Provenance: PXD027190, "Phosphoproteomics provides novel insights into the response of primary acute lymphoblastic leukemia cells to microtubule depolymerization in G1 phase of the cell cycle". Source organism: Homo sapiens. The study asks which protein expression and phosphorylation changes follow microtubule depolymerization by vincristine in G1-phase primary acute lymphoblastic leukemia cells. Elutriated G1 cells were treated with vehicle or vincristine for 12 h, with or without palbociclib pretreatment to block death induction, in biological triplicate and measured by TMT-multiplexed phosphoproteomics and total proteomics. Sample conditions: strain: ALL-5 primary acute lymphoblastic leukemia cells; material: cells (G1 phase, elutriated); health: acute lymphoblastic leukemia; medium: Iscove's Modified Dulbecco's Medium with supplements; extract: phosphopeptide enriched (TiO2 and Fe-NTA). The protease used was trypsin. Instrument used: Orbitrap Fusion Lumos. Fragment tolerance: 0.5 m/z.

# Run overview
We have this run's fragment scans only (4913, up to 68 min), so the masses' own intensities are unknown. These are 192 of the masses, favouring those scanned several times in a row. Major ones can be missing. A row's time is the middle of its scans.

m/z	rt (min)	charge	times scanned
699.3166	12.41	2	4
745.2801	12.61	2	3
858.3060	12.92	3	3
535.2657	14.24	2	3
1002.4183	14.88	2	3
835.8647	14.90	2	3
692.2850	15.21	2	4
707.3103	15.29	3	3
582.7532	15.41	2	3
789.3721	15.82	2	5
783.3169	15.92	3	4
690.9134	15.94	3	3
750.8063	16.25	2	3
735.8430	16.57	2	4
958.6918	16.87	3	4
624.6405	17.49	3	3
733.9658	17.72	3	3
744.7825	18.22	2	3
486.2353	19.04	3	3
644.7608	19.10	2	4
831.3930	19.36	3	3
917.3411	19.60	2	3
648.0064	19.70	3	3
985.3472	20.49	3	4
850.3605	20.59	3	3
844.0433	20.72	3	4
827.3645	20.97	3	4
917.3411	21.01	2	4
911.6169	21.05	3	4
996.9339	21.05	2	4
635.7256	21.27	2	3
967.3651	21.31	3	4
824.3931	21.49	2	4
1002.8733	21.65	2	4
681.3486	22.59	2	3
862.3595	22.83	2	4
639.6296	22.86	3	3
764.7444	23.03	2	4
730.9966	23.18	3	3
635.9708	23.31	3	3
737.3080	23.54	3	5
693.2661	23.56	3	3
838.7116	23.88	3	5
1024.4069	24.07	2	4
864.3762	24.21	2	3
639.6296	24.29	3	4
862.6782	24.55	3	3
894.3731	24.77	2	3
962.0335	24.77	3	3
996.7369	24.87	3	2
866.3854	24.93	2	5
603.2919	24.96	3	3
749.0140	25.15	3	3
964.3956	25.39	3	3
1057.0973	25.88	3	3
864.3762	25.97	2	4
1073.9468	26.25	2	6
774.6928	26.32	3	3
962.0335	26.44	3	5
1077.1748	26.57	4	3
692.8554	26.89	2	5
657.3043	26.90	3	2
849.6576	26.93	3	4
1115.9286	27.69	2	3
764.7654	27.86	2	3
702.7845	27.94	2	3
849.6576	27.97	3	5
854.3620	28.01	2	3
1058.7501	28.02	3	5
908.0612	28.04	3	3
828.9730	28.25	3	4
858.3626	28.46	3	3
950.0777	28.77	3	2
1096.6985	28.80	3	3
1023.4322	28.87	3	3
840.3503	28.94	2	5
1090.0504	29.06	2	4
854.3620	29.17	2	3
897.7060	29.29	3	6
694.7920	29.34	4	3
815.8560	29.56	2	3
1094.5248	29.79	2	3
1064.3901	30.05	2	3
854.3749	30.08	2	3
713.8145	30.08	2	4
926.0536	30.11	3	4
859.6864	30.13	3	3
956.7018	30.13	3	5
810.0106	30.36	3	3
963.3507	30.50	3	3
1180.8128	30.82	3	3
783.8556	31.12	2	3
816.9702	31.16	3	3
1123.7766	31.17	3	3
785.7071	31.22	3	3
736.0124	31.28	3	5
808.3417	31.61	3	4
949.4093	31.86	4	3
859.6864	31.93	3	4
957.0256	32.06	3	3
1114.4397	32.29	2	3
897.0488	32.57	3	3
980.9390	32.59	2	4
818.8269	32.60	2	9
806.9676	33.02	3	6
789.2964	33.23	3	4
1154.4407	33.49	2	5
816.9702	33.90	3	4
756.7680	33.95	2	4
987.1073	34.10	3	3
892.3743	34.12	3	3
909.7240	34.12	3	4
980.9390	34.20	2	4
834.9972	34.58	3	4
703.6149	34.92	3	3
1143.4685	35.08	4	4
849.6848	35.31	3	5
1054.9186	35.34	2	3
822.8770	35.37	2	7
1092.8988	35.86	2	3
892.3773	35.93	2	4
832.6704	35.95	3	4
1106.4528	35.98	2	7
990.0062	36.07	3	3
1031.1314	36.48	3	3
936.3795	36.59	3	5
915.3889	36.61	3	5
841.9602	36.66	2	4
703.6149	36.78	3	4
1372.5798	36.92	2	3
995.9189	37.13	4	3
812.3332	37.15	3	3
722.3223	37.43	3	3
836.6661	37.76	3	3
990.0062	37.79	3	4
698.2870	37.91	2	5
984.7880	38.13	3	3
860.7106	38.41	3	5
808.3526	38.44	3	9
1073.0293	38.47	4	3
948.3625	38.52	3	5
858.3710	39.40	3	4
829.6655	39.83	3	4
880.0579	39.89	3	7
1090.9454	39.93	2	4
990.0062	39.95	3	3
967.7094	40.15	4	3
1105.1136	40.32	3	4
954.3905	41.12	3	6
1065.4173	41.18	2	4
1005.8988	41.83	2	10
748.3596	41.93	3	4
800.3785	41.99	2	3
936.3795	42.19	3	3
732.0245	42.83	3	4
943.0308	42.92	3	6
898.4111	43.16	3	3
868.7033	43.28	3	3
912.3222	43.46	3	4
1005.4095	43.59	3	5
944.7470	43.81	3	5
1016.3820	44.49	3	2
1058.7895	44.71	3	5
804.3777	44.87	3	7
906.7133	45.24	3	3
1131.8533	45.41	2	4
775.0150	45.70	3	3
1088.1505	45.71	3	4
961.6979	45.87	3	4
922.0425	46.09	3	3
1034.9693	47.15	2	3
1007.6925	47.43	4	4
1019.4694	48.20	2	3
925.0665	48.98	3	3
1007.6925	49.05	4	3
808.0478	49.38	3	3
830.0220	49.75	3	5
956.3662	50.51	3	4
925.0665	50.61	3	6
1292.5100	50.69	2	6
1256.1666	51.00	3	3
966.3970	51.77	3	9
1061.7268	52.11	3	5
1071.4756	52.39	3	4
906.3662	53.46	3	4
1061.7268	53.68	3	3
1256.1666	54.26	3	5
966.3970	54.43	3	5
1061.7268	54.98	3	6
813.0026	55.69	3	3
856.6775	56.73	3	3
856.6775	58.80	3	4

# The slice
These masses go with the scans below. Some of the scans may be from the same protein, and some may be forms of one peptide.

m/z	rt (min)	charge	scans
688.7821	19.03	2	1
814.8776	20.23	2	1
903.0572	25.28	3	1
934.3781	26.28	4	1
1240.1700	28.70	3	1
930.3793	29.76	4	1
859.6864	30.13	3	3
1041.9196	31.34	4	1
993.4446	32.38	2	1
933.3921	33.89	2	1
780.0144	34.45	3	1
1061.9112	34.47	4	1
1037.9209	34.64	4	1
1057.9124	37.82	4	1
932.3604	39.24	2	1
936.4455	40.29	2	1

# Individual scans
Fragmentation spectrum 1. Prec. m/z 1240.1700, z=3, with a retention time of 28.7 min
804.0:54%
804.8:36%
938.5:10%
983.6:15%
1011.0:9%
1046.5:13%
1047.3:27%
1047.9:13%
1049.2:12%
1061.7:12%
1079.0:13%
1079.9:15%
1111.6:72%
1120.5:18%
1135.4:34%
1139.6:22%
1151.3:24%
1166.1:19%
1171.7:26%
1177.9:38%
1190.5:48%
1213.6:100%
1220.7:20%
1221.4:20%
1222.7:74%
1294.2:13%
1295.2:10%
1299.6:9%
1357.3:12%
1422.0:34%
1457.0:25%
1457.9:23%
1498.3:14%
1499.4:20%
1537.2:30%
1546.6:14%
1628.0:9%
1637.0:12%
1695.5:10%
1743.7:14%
Assignment: (tmt)-TPSLSSSGSSDGGTRPSSSQQGFGDDEAC(cam)S(ph)MDTN
Posterior probability: 40%
Could also be: (tmt)-TPSLSSSGSSDGGTRPSSSQQGFGDDEAC(cam)SMDT(ph)N (confidence 15%); (tmt)-TPSLSSSGSSDGGTRPSSS(ph)QQGFGDDEAC(cam)SMDTN (confidence 5%); (tmt)-TPSLSSSGSSDGGTRPSS(ph)SQQGFGDDEAC(cam)SMDTN (confidence 5%)
Too few site-determining ions to place the modification firmly.
From: Ubiquitin carboxyl-terminal hydrolase 4 (USP4, Q13107), if the peptide is right
Fragments explained for the first candidate: 804.0 is b15 2+, 1135.4 is y20 2+, 1047.3 is b20 2+, 1457.0 is b28 2+, 1139.6 is b22 2+, 1120.5 is b10, 1498.3 is y13, 1546.6 is y30 2+, 1637.0 is b31-H3PO4 2+

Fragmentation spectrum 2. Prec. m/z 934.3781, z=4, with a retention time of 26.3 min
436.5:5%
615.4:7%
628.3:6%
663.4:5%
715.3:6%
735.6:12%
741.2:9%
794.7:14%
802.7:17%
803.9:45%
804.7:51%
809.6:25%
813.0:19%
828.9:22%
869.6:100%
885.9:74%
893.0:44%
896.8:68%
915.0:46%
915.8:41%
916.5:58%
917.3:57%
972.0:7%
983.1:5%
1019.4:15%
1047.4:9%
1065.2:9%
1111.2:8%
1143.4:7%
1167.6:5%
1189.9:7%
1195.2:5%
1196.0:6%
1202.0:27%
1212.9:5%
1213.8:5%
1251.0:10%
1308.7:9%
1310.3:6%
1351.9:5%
Assignment: (tmt)-TPSLSSSGSSDGGTRPSSSQQGFGDDEAC(cam)S(ph)M(ox)DTN
Posterior probability: 20%
Could also be: (tmt)-TPSLSSS(ph)GSSDGGTRPSSSQQGFGDDEAC(cam)SM(ox)DTN (confidence 10%); (tmt)-TPSLSSSGSSDGGTRPSSS(ph)QQGFGDDEAC(cam)SM(ox)DTN (confidence 10%); (tmt)-TPSLSSSGSSDGGTRPSS(ph)SQQGFGDDEAC(cam)SM(ox)DTN (confidence 10%)
Too few site-determining ions to place the modification firmly.
From: Ubiquitin carboxyl-terminal hydrolase 4 (USP4, Q13107), if the peptide is right
Fragments explained for the first candidate: 803.9 is b15 2+, 802.7 is b6, 1047.4 is b20 2+, 1111.2 is b21 2+, 1143.4 is y20 2+, 715.3 is b5, 1310.3 is y11, 628.3 is b4, 983.1 is b19 2+, 1351.9 is y25 2+, 663.4 is y5

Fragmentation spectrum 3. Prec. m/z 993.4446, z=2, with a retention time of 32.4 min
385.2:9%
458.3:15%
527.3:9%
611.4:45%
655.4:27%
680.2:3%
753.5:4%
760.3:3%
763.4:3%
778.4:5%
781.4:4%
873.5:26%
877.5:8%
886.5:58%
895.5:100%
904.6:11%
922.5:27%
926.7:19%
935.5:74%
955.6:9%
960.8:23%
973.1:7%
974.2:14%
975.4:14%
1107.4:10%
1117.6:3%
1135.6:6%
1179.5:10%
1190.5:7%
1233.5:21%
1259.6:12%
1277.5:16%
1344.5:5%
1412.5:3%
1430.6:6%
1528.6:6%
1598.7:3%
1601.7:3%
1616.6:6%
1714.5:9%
Assignment: (tmt)-LDS(ph)QPQETS(ph)PELPR
Posterior probability: 98%
From: TRAF-type zinc finger domain-containing protein 1 (TRAFD1, O14545)
Peaks accounted for: 611.4 is y5, 655.4 is b4-H3PO4, 1233.5 is y10, 1277.5 is b9-H3PO4, 458.3 is b2, 1107.4 is b7, 527.3 is b3-H3PO4, 1714.5 is b12, 385.2 is y3, 1190.5 is b8-H2O, 1616.6 is b12-H3PO4, 1528.6 is y12, 1430.6 is y12-H3PO4, 1135.6 is y10-H3PO4, 778.4 is y6, 1344.5 is y11-NH3, 753.5 is b4, 781.4 is y7-H3PO4, 1601.7 is b11, 680.2 is y6-H3PO4, 760.3 is y6-H2O

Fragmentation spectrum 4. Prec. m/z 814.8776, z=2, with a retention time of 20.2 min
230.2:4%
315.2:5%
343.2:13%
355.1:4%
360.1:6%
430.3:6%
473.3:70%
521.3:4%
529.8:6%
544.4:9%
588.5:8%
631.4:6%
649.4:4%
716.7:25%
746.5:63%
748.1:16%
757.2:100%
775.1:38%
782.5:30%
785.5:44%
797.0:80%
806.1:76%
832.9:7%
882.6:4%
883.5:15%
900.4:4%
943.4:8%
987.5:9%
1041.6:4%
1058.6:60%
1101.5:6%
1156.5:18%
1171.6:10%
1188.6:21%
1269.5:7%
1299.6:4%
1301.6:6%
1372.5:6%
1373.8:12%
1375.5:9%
Assignment: (tmt)-LSNSDS(ph)QDIQGR
Posterior probability: 99%
From: TRAF-type zinc finger domain-containing protein 1 (TRAFD1, O14545)
Peaks accounted for: 806.1 is precursor-H2O 2+, 473.3 is y4, 746.5 is b5, 1058.6 is b8-H3PO4, 785.5 is y7-H3PO4, 716.7 is y6, 1188.6 is y11-H3PO4, 1156.5 is b8, 883.5 is y7, 343.2 is b1, 1171.6 is b9-H3PO4, 544.4 is b3, 987.5 is y9-H3PO4, 943.4 is b7-H3PO4, 588.5 is y5, 430.3 is b2, 360.1 is y3, 1101.5 is y10-H3PO4, 631.4 is b4, 315.2 is a1, 1299.6 is b10-H3PO4, 900.4 is y8-H3PO4, 1041.6 is b7

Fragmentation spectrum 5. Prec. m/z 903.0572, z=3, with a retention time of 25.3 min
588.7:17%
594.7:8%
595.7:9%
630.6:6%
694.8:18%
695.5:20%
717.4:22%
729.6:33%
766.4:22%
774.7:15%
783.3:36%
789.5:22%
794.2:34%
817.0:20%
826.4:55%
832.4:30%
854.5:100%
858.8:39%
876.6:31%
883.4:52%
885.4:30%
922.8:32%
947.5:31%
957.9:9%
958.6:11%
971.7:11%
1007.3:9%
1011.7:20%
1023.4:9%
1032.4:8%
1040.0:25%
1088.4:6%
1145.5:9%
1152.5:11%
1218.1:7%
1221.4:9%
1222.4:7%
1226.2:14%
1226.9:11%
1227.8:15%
Assignment: (tmt)-TQEEGEERAES(ph)EQEAYLRED
Posterior probability: 99%
From: Diablo IAP-binding mitochondrial protein (DIABLO, Q9NR28)
Peaks accounted for: 826.4 is b19-H3PO4 3+, 783.3 is b18-H3PO4 3+, 794.2 is b12-H3PO4 2+, 729.6 is b11-H3PO4 2+, 922.8 is b14-H3PO4 2+, 766.4 is y6, 789.5 is y13-H3PO4 2+, 717.4 is b4, 695.5 is y5, 1011.7 is y17-H3PO4 2+, 694.8 is b10 2+, 774.7 is b5, 1152.5 is y9, 971.7 is b14 2+, 1007.3 is b15 2+, 1145.5 is b17 2+, 1023.4 is y8, 1032.4 is b7, 594.7 is b8 2+, 630.6 is b9 2+, 1088.4 is b16 2+

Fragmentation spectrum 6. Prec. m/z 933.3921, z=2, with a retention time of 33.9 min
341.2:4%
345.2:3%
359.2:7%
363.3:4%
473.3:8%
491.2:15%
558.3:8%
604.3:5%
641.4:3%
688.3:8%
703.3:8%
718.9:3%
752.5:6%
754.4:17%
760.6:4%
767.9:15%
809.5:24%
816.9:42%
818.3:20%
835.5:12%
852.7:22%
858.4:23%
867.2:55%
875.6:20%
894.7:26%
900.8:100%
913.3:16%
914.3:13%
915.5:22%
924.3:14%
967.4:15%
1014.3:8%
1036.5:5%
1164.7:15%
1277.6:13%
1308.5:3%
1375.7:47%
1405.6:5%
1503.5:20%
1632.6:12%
Assignment: (tmt)-EAQT(ph)LDS(ph)QIQETN
Posterior probability: 99%
From: a variant or close relative of Microtubule-associated protein 4 (MAP4, P27816)
Peaks accounted for: 1503.5 is b10, 754.4 is b5-H3PO4, 491.2 is y4, 967.4 is b6, 924.3 is precursor-H2O 2+, 1277.6 is b9-H3PO4, 1632.6 is b11, 1014.3 is y8, 473.3 is y4-H2O, 558.3 is b3, 359.2 is b1, 604.3 is y5, 1036.5 is b7-H3PO4, 1405.6 is b10-H3PO4, 363.3 is y3, 1308.5 is y10, 345.2 is y3-H2O, 641.4 is b4-H3PO4

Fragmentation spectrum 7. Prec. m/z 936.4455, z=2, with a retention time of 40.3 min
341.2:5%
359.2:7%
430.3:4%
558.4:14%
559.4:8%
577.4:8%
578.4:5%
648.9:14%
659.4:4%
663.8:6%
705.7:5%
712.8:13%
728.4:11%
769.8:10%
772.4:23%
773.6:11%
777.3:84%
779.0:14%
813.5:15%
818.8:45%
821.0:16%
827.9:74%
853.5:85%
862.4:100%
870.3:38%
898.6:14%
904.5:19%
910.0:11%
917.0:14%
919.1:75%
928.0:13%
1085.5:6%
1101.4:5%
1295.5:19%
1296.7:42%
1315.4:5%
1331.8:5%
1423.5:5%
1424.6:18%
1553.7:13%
Assignment: (tmt)-EAQTLDS(ph)QIQETSI
Posterior probability: 98%
From: Microtubule-associated protein 4 (MAP4, P27816)
Peaks accounted for: 818.8 is y7, 870.3 is b6-NH3, 772.4 is b5, 1295.5 is b9, 1424.6 is y12-H2O, 558.4 is b3, 577.4 is y5, 359.2 is b1, 1423.5 is b10, 659.4 is b4, 430.3 is b2

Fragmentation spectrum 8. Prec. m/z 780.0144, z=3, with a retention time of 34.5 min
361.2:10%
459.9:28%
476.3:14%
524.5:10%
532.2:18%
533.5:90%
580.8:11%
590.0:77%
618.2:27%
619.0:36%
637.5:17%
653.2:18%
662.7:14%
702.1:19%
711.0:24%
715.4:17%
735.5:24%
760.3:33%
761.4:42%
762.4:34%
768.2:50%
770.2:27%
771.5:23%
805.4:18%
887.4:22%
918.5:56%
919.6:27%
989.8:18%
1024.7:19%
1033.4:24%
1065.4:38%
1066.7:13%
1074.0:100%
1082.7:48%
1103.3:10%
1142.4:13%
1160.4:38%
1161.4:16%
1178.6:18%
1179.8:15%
Assignment: (tmt)-SSQSEGIFLGSES(ph)DEDSVR
Posterior probability: 80%
Could also be: (tmt)-SSQSEGIFLGS(ph)ESDEDSVR (confidence 10%); (tmt)-SSQSEGIFLGSESDEDS(ph)VR (confidence 5%)
Too few site-determining ions to place the modification firmly.
From: Histone-lysine N-methyltransferase SETD2 (SETD2, Q9BYW2)
Fragments explained for the first candidate: 590.0 is b9 2+, 918.5 is b7, 1082.7 is b18 2+, 1160.4 is y10, 1065.4 is b8, 459.9 is y8-H3PO4 2+ or b7 2+, 618.2 is b10 2+, 919.6 is b7 M+1, 711.0 is y12 2+, 1033.4 is b17 2+ or b18-H3PO4 2+, 887.4 is y7, 805.4 is b6, 532.2 is b3, 989.8 is b16 2+, 1178.6 is b9, 637.5 is y11 2+, 1161.4 is y10 M+1, 1179.8 is b9 M+1, 476.3 is y4, 1142.4 is y10-H2O, 580.8 is y10 2+ or b9-H2O 2+, 361.2 is y3, 1103.3 is y9

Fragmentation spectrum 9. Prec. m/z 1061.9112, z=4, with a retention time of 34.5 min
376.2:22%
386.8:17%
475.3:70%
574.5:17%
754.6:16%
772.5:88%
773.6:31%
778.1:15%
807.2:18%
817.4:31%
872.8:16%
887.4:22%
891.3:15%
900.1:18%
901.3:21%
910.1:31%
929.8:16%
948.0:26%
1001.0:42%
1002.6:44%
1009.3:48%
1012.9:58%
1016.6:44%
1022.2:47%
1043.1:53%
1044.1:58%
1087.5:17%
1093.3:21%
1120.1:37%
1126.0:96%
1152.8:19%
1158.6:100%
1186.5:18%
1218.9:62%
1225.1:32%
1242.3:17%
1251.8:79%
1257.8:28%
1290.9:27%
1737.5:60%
Assignment: (tmt)-VDEEDS(ph)DEES(ph)HHDEM(ox)S(ph)EQEEELEDDPTVVK(tmt)
Posterior probability: 70%
From: Mitochondrial transcription rescue factor 1 (MTRES1, Q9P0P8), if the peptide is right
Peaks accounted for: 1158.6 is b25 3+, 1126.0 is b25-H3PO4 3+, 772.5 is y5, 475.3 is y2, 1737.5 is b25 2+, 1022.2 is b14 2+, 1002.6 is y7, 1001.0 is b21 3+, 1120.1 is b24 3+, 773.6 is y5 M+1, 817.4 is b5, 1257.8 is b28 3+ or b29-H3PO4 3+, 887.4 is y6, 376.2 is y1, 900.1 is b12 2+, 574.5 is y3, 386.8 is y5 2+

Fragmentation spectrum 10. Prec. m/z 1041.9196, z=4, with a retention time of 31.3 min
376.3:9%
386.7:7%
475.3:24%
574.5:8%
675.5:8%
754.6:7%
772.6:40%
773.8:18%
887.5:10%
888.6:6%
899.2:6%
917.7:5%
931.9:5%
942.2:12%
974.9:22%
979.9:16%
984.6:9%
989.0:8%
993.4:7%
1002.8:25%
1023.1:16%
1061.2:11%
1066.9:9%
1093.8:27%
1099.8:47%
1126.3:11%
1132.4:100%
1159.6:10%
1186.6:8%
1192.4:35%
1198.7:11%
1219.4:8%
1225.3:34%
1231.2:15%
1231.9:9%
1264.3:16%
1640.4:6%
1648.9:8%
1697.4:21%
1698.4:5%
Assignment: (tmt)-VDEEDSDEES(ph)HHDEM(ox)S(ph)EQEEELEDDPTVVK(tmt)
Posterior probability: 40%
Could also be: (tmt)-VDEEDS(ph)DEESHHDEM(ox)S(ph)EQEEELEDDPTVVK(tmt) (confidence 25%); (tmt)-VDEEDS(ph)DEES(ph)HHDEM(ox)SEQEEELEDDPTVVK(tmt) (confidence 20%)
Too few site-determining ions to place the modification firmly.
From: Mitochondrial transcription rescue factor 1 (MTRES1, Q9P0P8)
Fragments explained for the first candidate: 772.6 is y5, 1002.8 is y7, 475.3 is y2, 1697.4 is b25 2+, 773.8 is y5 M+1, 1264.3 is b29 3+, 1231.2 is b29-H3PO4 3+ or b28 3+, 887.5 is y6, 376.3 is y1, 984.6 is y7-H2O, 574.5 is y3, 675.5 is y4, 386.7 is y5 2+, 754.6 is y5-H2O, 888.6 is y6 M+1

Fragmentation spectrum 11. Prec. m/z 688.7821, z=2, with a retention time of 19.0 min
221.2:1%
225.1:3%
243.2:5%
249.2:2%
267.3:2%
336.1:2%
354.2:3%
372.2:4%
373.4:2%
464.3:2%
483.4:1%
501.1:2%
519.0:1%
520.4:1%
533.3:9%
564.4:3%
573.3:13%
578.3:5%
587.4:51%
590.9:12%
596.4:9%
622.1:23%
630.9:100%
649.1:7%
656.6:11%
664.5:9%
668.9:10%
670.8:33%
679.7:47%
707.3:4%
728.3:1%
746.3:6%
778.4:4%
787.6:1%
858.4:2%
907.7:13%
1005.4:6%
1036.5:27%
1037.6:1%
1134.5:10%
Assignment: (tmt)-SFS(ph)SSAEEHS
Posterior probability: 85%
Could also be: (tmt)-S(ph)FSSSAEEHS (confidence 5%)
Too few site-determining ions to place the modification firmly.
From: Small glutamine-rich tetratricopeptide repeat-containing protein beta (SGTB, Q96EQ0)
Fragments explained for the first candidate: 587.4 is b9-H3PO4 2+, 679.7 is precursor-H2O 2+, 1036.5 is b8-H3PO4, 1134.5 is b8, 533.3 is b3-H3PO4, 1005.4 is b7, 746.3 is y7, 243.2 is y2, 707.3 is b5-H3PO4, 372.2 is y3, 778.4 is b6-H3PO4, 354.2 is y3-H2O, 225.1 is y2-H2O, 858.4 is b6-H2O, 501.1 is y4, 464.3 is b2, 1037.6 is b8-H3PO4 M+1, 728.3 is y7-H2O

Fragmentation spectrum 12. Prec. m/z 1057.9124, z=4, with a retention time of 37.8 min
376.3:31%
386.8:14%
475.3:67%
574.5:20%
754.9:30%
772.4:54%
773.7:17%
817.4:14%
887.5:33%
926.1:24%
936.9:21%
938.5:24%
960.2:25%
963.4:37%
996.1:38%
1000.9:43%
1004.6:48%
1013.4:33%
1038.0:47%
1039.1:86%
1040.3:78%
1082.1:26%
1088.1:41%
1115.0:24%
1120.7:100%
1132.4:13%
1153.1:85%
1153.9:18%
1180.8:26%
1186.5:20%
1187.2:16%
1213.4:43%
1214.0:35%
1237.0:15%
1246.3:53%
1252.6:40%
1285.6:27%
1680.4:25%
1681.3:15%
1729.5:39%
Assignment: (tmt)-VDEEDS(ph)DEES(ph)HHDEMS(ph)EQEEELEDDPTVVK(tmt)
Posterior probability: 70%
From: Mitochondrial transcription rescue factor 1 (MTRES1, Q9P0P8), if the peptide is right
Peaks accounted for: 1120.7 is b25-H3PO4 3+, 1153.1 is b25 3+ or b26-H3PO4 3+, 475.3 is y2, 772.4 is y5, 1000.9 is b22-H3PO4 3+ or y22 3+, 1252.6 is b29-H3PO4 3+ or b28 3+, 1729.5 is b25 2+, 996.1 is b21 3+, 887.5 is y6, 376.3 is y1, 1680.4 is b25-H3PO4 2+, 1115.0 is b24 3+, 1186.5 is b17-H3PO4 2+ or b27-H3PO4 3+, 574.5 is y3, 817.4 is b5, 386.8 is y5 2+, 1132.4 is y25-H2O 3+ or y25-NH3 3+

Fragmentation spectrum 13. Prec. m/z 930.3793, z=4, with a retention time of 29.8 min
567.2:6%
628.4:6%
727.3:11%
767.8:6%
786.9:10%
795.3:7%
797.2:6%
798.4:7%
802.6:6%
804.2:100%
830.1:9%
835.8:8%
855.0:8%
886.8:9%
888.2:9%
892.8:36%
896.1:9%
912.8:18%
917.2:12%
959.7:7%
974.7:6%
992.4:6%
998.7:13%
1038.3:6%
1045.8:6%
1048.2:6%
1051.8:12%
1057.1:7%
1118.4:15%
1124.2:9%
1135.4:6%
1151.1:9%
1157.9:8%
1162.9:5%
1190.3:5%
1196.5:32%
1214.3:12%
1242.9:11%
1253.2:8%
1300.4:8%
Assignment: (tmt)-TPSLSSSGSSDGGTRPSSS(ph)QQGFGDDEAC(cam)SMDTN
Posterior probability: 10%
Could also be: (tmt)-TPSLSSSGSSDGGTRPSS(ph)SQQGFGDDEAC(cam)SMDTN (confidence 10%); (tmt)-TPSLSSSGSSDGGTRPS(ph)SSQQGFGDDEAC(cam)SMDTN (confidence 10%); (tmt)-TPSLSSSGSS(ph)DGGTRPSSSQQGFGDDEAC(cam)SMDTN (confidence 10%)
Too few site-determining ions to place the modification firmly.
From: Ubiquitin carboxyl-terminal hydrolase 4 (USP4, Q13107), if the peptide is right
Fragments explained for the first candidate: 804.2 is b15 2+, 1196.5 is y11-H2O or b33 3+, 1214.3 is y11, 1242.9 is y23 2+, 727.3 is y6, 896.1 is b17 2+, 1151.1 is b21 2+, 1253.2 is b23 2+, 798.4 is y7, 802.6 is b6, 628.4 is b4, 567.2 is y5, 1038.3 is b20-H3PO4 2+

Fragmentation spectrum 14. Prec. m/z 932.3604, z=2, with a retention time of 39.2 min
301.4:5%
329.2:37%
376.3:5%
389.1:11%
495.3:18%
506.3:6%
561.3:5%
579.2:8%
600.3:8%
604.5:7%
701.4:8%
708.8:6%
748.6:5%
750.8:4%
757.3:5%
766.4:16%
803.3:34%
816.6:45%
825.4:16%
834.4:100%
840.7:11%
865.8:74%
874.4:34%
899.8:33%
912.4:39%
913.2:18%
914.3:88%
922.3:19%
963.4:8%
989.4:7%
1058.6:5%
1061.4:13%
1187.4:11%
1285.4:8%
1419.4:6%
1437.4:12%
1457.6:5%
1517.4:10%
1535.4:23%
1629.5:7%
Assignment: (tmt)-VPS(ph)PLEGS(ph)EGDGDTD
Posterior probability: 99%
From: Pseudouridylate synthase 1 homolog (PUS1, Q9Y606)
Peaks accounted for: 834.4 is b6-H3PO4, 329.2 is b1, 803.3 is b5, 1535.4 is y14, 495.3 is b3-H3PO4, 1061.4 is y10, 1437.4 is y14-H3PO4, 1187.4 is b9-H3PO4, 389.1 is y4-H2O, 1517.4 is y14-H2O, 579.2 is y6, 963.4 is y10-H3PO4, 1285.4 is b9, 1629.5 is b13, 989.4 is b7, 1457.6 is b11, 1058.6 is b8-H3PO4

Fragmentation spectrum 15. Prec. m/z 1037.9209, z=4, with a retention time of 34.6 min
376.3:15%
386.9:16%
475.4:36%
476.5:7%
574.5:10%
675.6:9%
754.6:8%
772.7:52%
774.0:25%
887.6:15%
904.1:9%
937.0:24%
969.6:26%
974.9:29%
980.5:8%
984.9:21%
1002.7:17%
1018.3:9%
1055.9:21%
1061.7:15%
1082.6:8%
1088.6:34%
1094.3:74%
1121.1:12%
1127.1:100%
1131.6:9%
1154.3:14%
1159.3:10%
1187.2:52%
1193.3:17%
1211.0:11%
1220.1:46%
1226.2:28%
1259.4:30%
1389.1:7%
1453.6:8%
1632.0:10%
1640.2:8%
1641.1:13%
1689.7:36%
Assignment: (tmt)-VDEEDS(ph)DEESHHDEMS(ph)EQEEELEDDPTVVK(tmt)
Posterior probability: 35%
Could also be: (tmt)-VDEEDSDEES(ph)HHDEMS(ph)EQEEELEDDPTVVK(tmt) (confidence 30%); (tmt)-VDEEDS(ph)DEES(ph)HHDEMSEQEEELEDDPTVVK(tmt) (confidence 25%)
Too few site-determining ions to place the modification firmly.
From: Mitochondrial transcription rescue factor 1 (MTRES1, Q9P0P8)
Fragments explained for the first candidate: 1094.3 is y16 2+, 772.7 is y5, 475.4 is y2, 1259.4 is b18 2+, 1055.9 is y24 3+, 1002.7 is y7, 386.9 is y5 2+, 887.6 is y6, 376.3 is y1, 574.5 is y3, 1632.0 is y12 or b24 2+, 675.6 is y4, 1131.6 is y8, 1640.2 is b25-H3PO4 2+, 754.6 is y5-H2O, 476.5 is y2 M+1

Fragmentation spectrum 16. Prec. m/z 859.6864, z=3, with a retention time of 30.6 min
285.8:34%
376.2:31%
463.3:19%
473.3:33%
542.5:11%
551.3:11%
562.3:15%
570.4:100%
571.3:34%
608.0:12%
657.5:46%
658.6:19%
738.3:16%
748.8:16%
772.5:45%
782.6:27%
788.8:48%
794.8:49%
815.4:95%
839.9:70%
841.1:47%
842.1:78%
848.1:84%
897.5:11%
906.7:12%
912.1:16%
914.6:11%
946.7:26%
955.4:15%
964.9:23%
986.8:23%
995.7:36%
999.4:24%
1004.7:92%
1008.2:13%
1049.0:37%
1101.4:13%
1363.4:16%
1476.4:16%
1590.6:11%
Assignment: not identified

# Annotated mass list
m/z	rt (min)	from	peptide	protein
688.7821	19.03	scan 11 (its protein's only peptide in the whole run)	(tmt)-SFS(ph)SSAEEHS (site uncertain)	SGTB (rests on one peptide)
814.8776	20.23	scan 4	(tmt)-LSNSDS(ph)QDIQGR	TRAFD1
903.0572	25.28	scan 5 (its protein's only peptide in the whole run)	(tmt)-TQEEGEERAES(ph)EQEAYLRED	DIABLO (rests on one peptide)
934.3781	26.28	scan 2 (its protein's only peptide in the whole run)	(tmt)-TPSLSSSGSSDGGTRPSSSQQGFGDDEAC(cam)S(ph)M(ox)DTN (only a guess)	USP4, if the peptide is right (rests on one peptide)
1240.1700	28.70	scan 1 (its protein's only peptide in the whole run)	(tmt)-TPSLSSSGSSDGGTRPSSSQQGFGDDEAC(cam)S(ph)MDTN (only a guess)	USP4, if the peptide is right (rests on one peptide)
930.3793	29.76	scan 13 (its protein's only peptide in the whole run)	(tmt)-TPSLSSSGSSDGGTRPSSS(ph)QQGFGDDEAC(cam)SMDTN (only a guess)	USP4, if the peptide is right (rests on one peptide)
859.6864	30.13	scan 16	unassigned	-
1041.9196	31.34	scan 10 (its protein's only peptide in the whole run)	(tmt)-VDEEDSDEES(ph)HHDEM(ox)S(ph)EQEEELEDDPTVVK(tmt) (site uncertain)	MTRES1 (rests on one peptide)
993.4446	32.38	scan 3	(tmt)-LDS(ph)QPQETS(ph)PELPR	TRAFD1
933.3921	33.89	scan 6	(tmt)-EAQT(ph)LDS(ph)QIQETN	a variant or close relative of MAP4
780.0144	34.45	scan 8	(tmt)-SSQSEGIFLGSES(ph)DEDSVR (site uncertain)	SETD2
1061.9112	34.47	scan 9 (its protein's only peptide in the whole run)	(tmt)-VDEEDS(ph)DEES(ph)HHDEM(ox)S(ph)EQEEELEDDPTVVK(tmt) (uncertain)	MTRES1, if the peptide is right (rests on one peptide)
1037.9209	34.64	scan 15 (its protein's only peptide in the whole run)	(tmt)-VDEEDS(ph)DEESHHDEMS(ph)EQEEELEDDPTVVK(tmt) (site uncertain)	MTRES1 (rests on one peptide)
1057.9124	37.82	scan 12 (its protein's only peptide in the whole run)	(tmt)-VDEEDS(ph)DEES(ph)HHDEMS(ph)EQEEELEDDPTVVK(tmt) (uncertain)	MTRES1, if the peptide is right (rests on one peptide)
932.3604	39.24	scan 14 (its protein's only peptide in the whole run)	(tmt)-VPS(ph)PLEGS(ph)EGDGDTD	PUS1 (rests on one peptide)
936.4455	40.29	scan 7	(tmt)-EAQTLDS(ph)QIQETSI	MAP4

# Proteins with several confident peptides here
- Scans 3 and 4: 2 peptides of TRAF-type zinc finger domain-containing protein 1 (TRAFD1, O14545). These scans cover residues 407-420 and 486-497 of its 582 residues.
- Scans 6 and 7: 2 peptides of Microtubule-associated protein 4 (MAP4, P27816) or of its close relatives.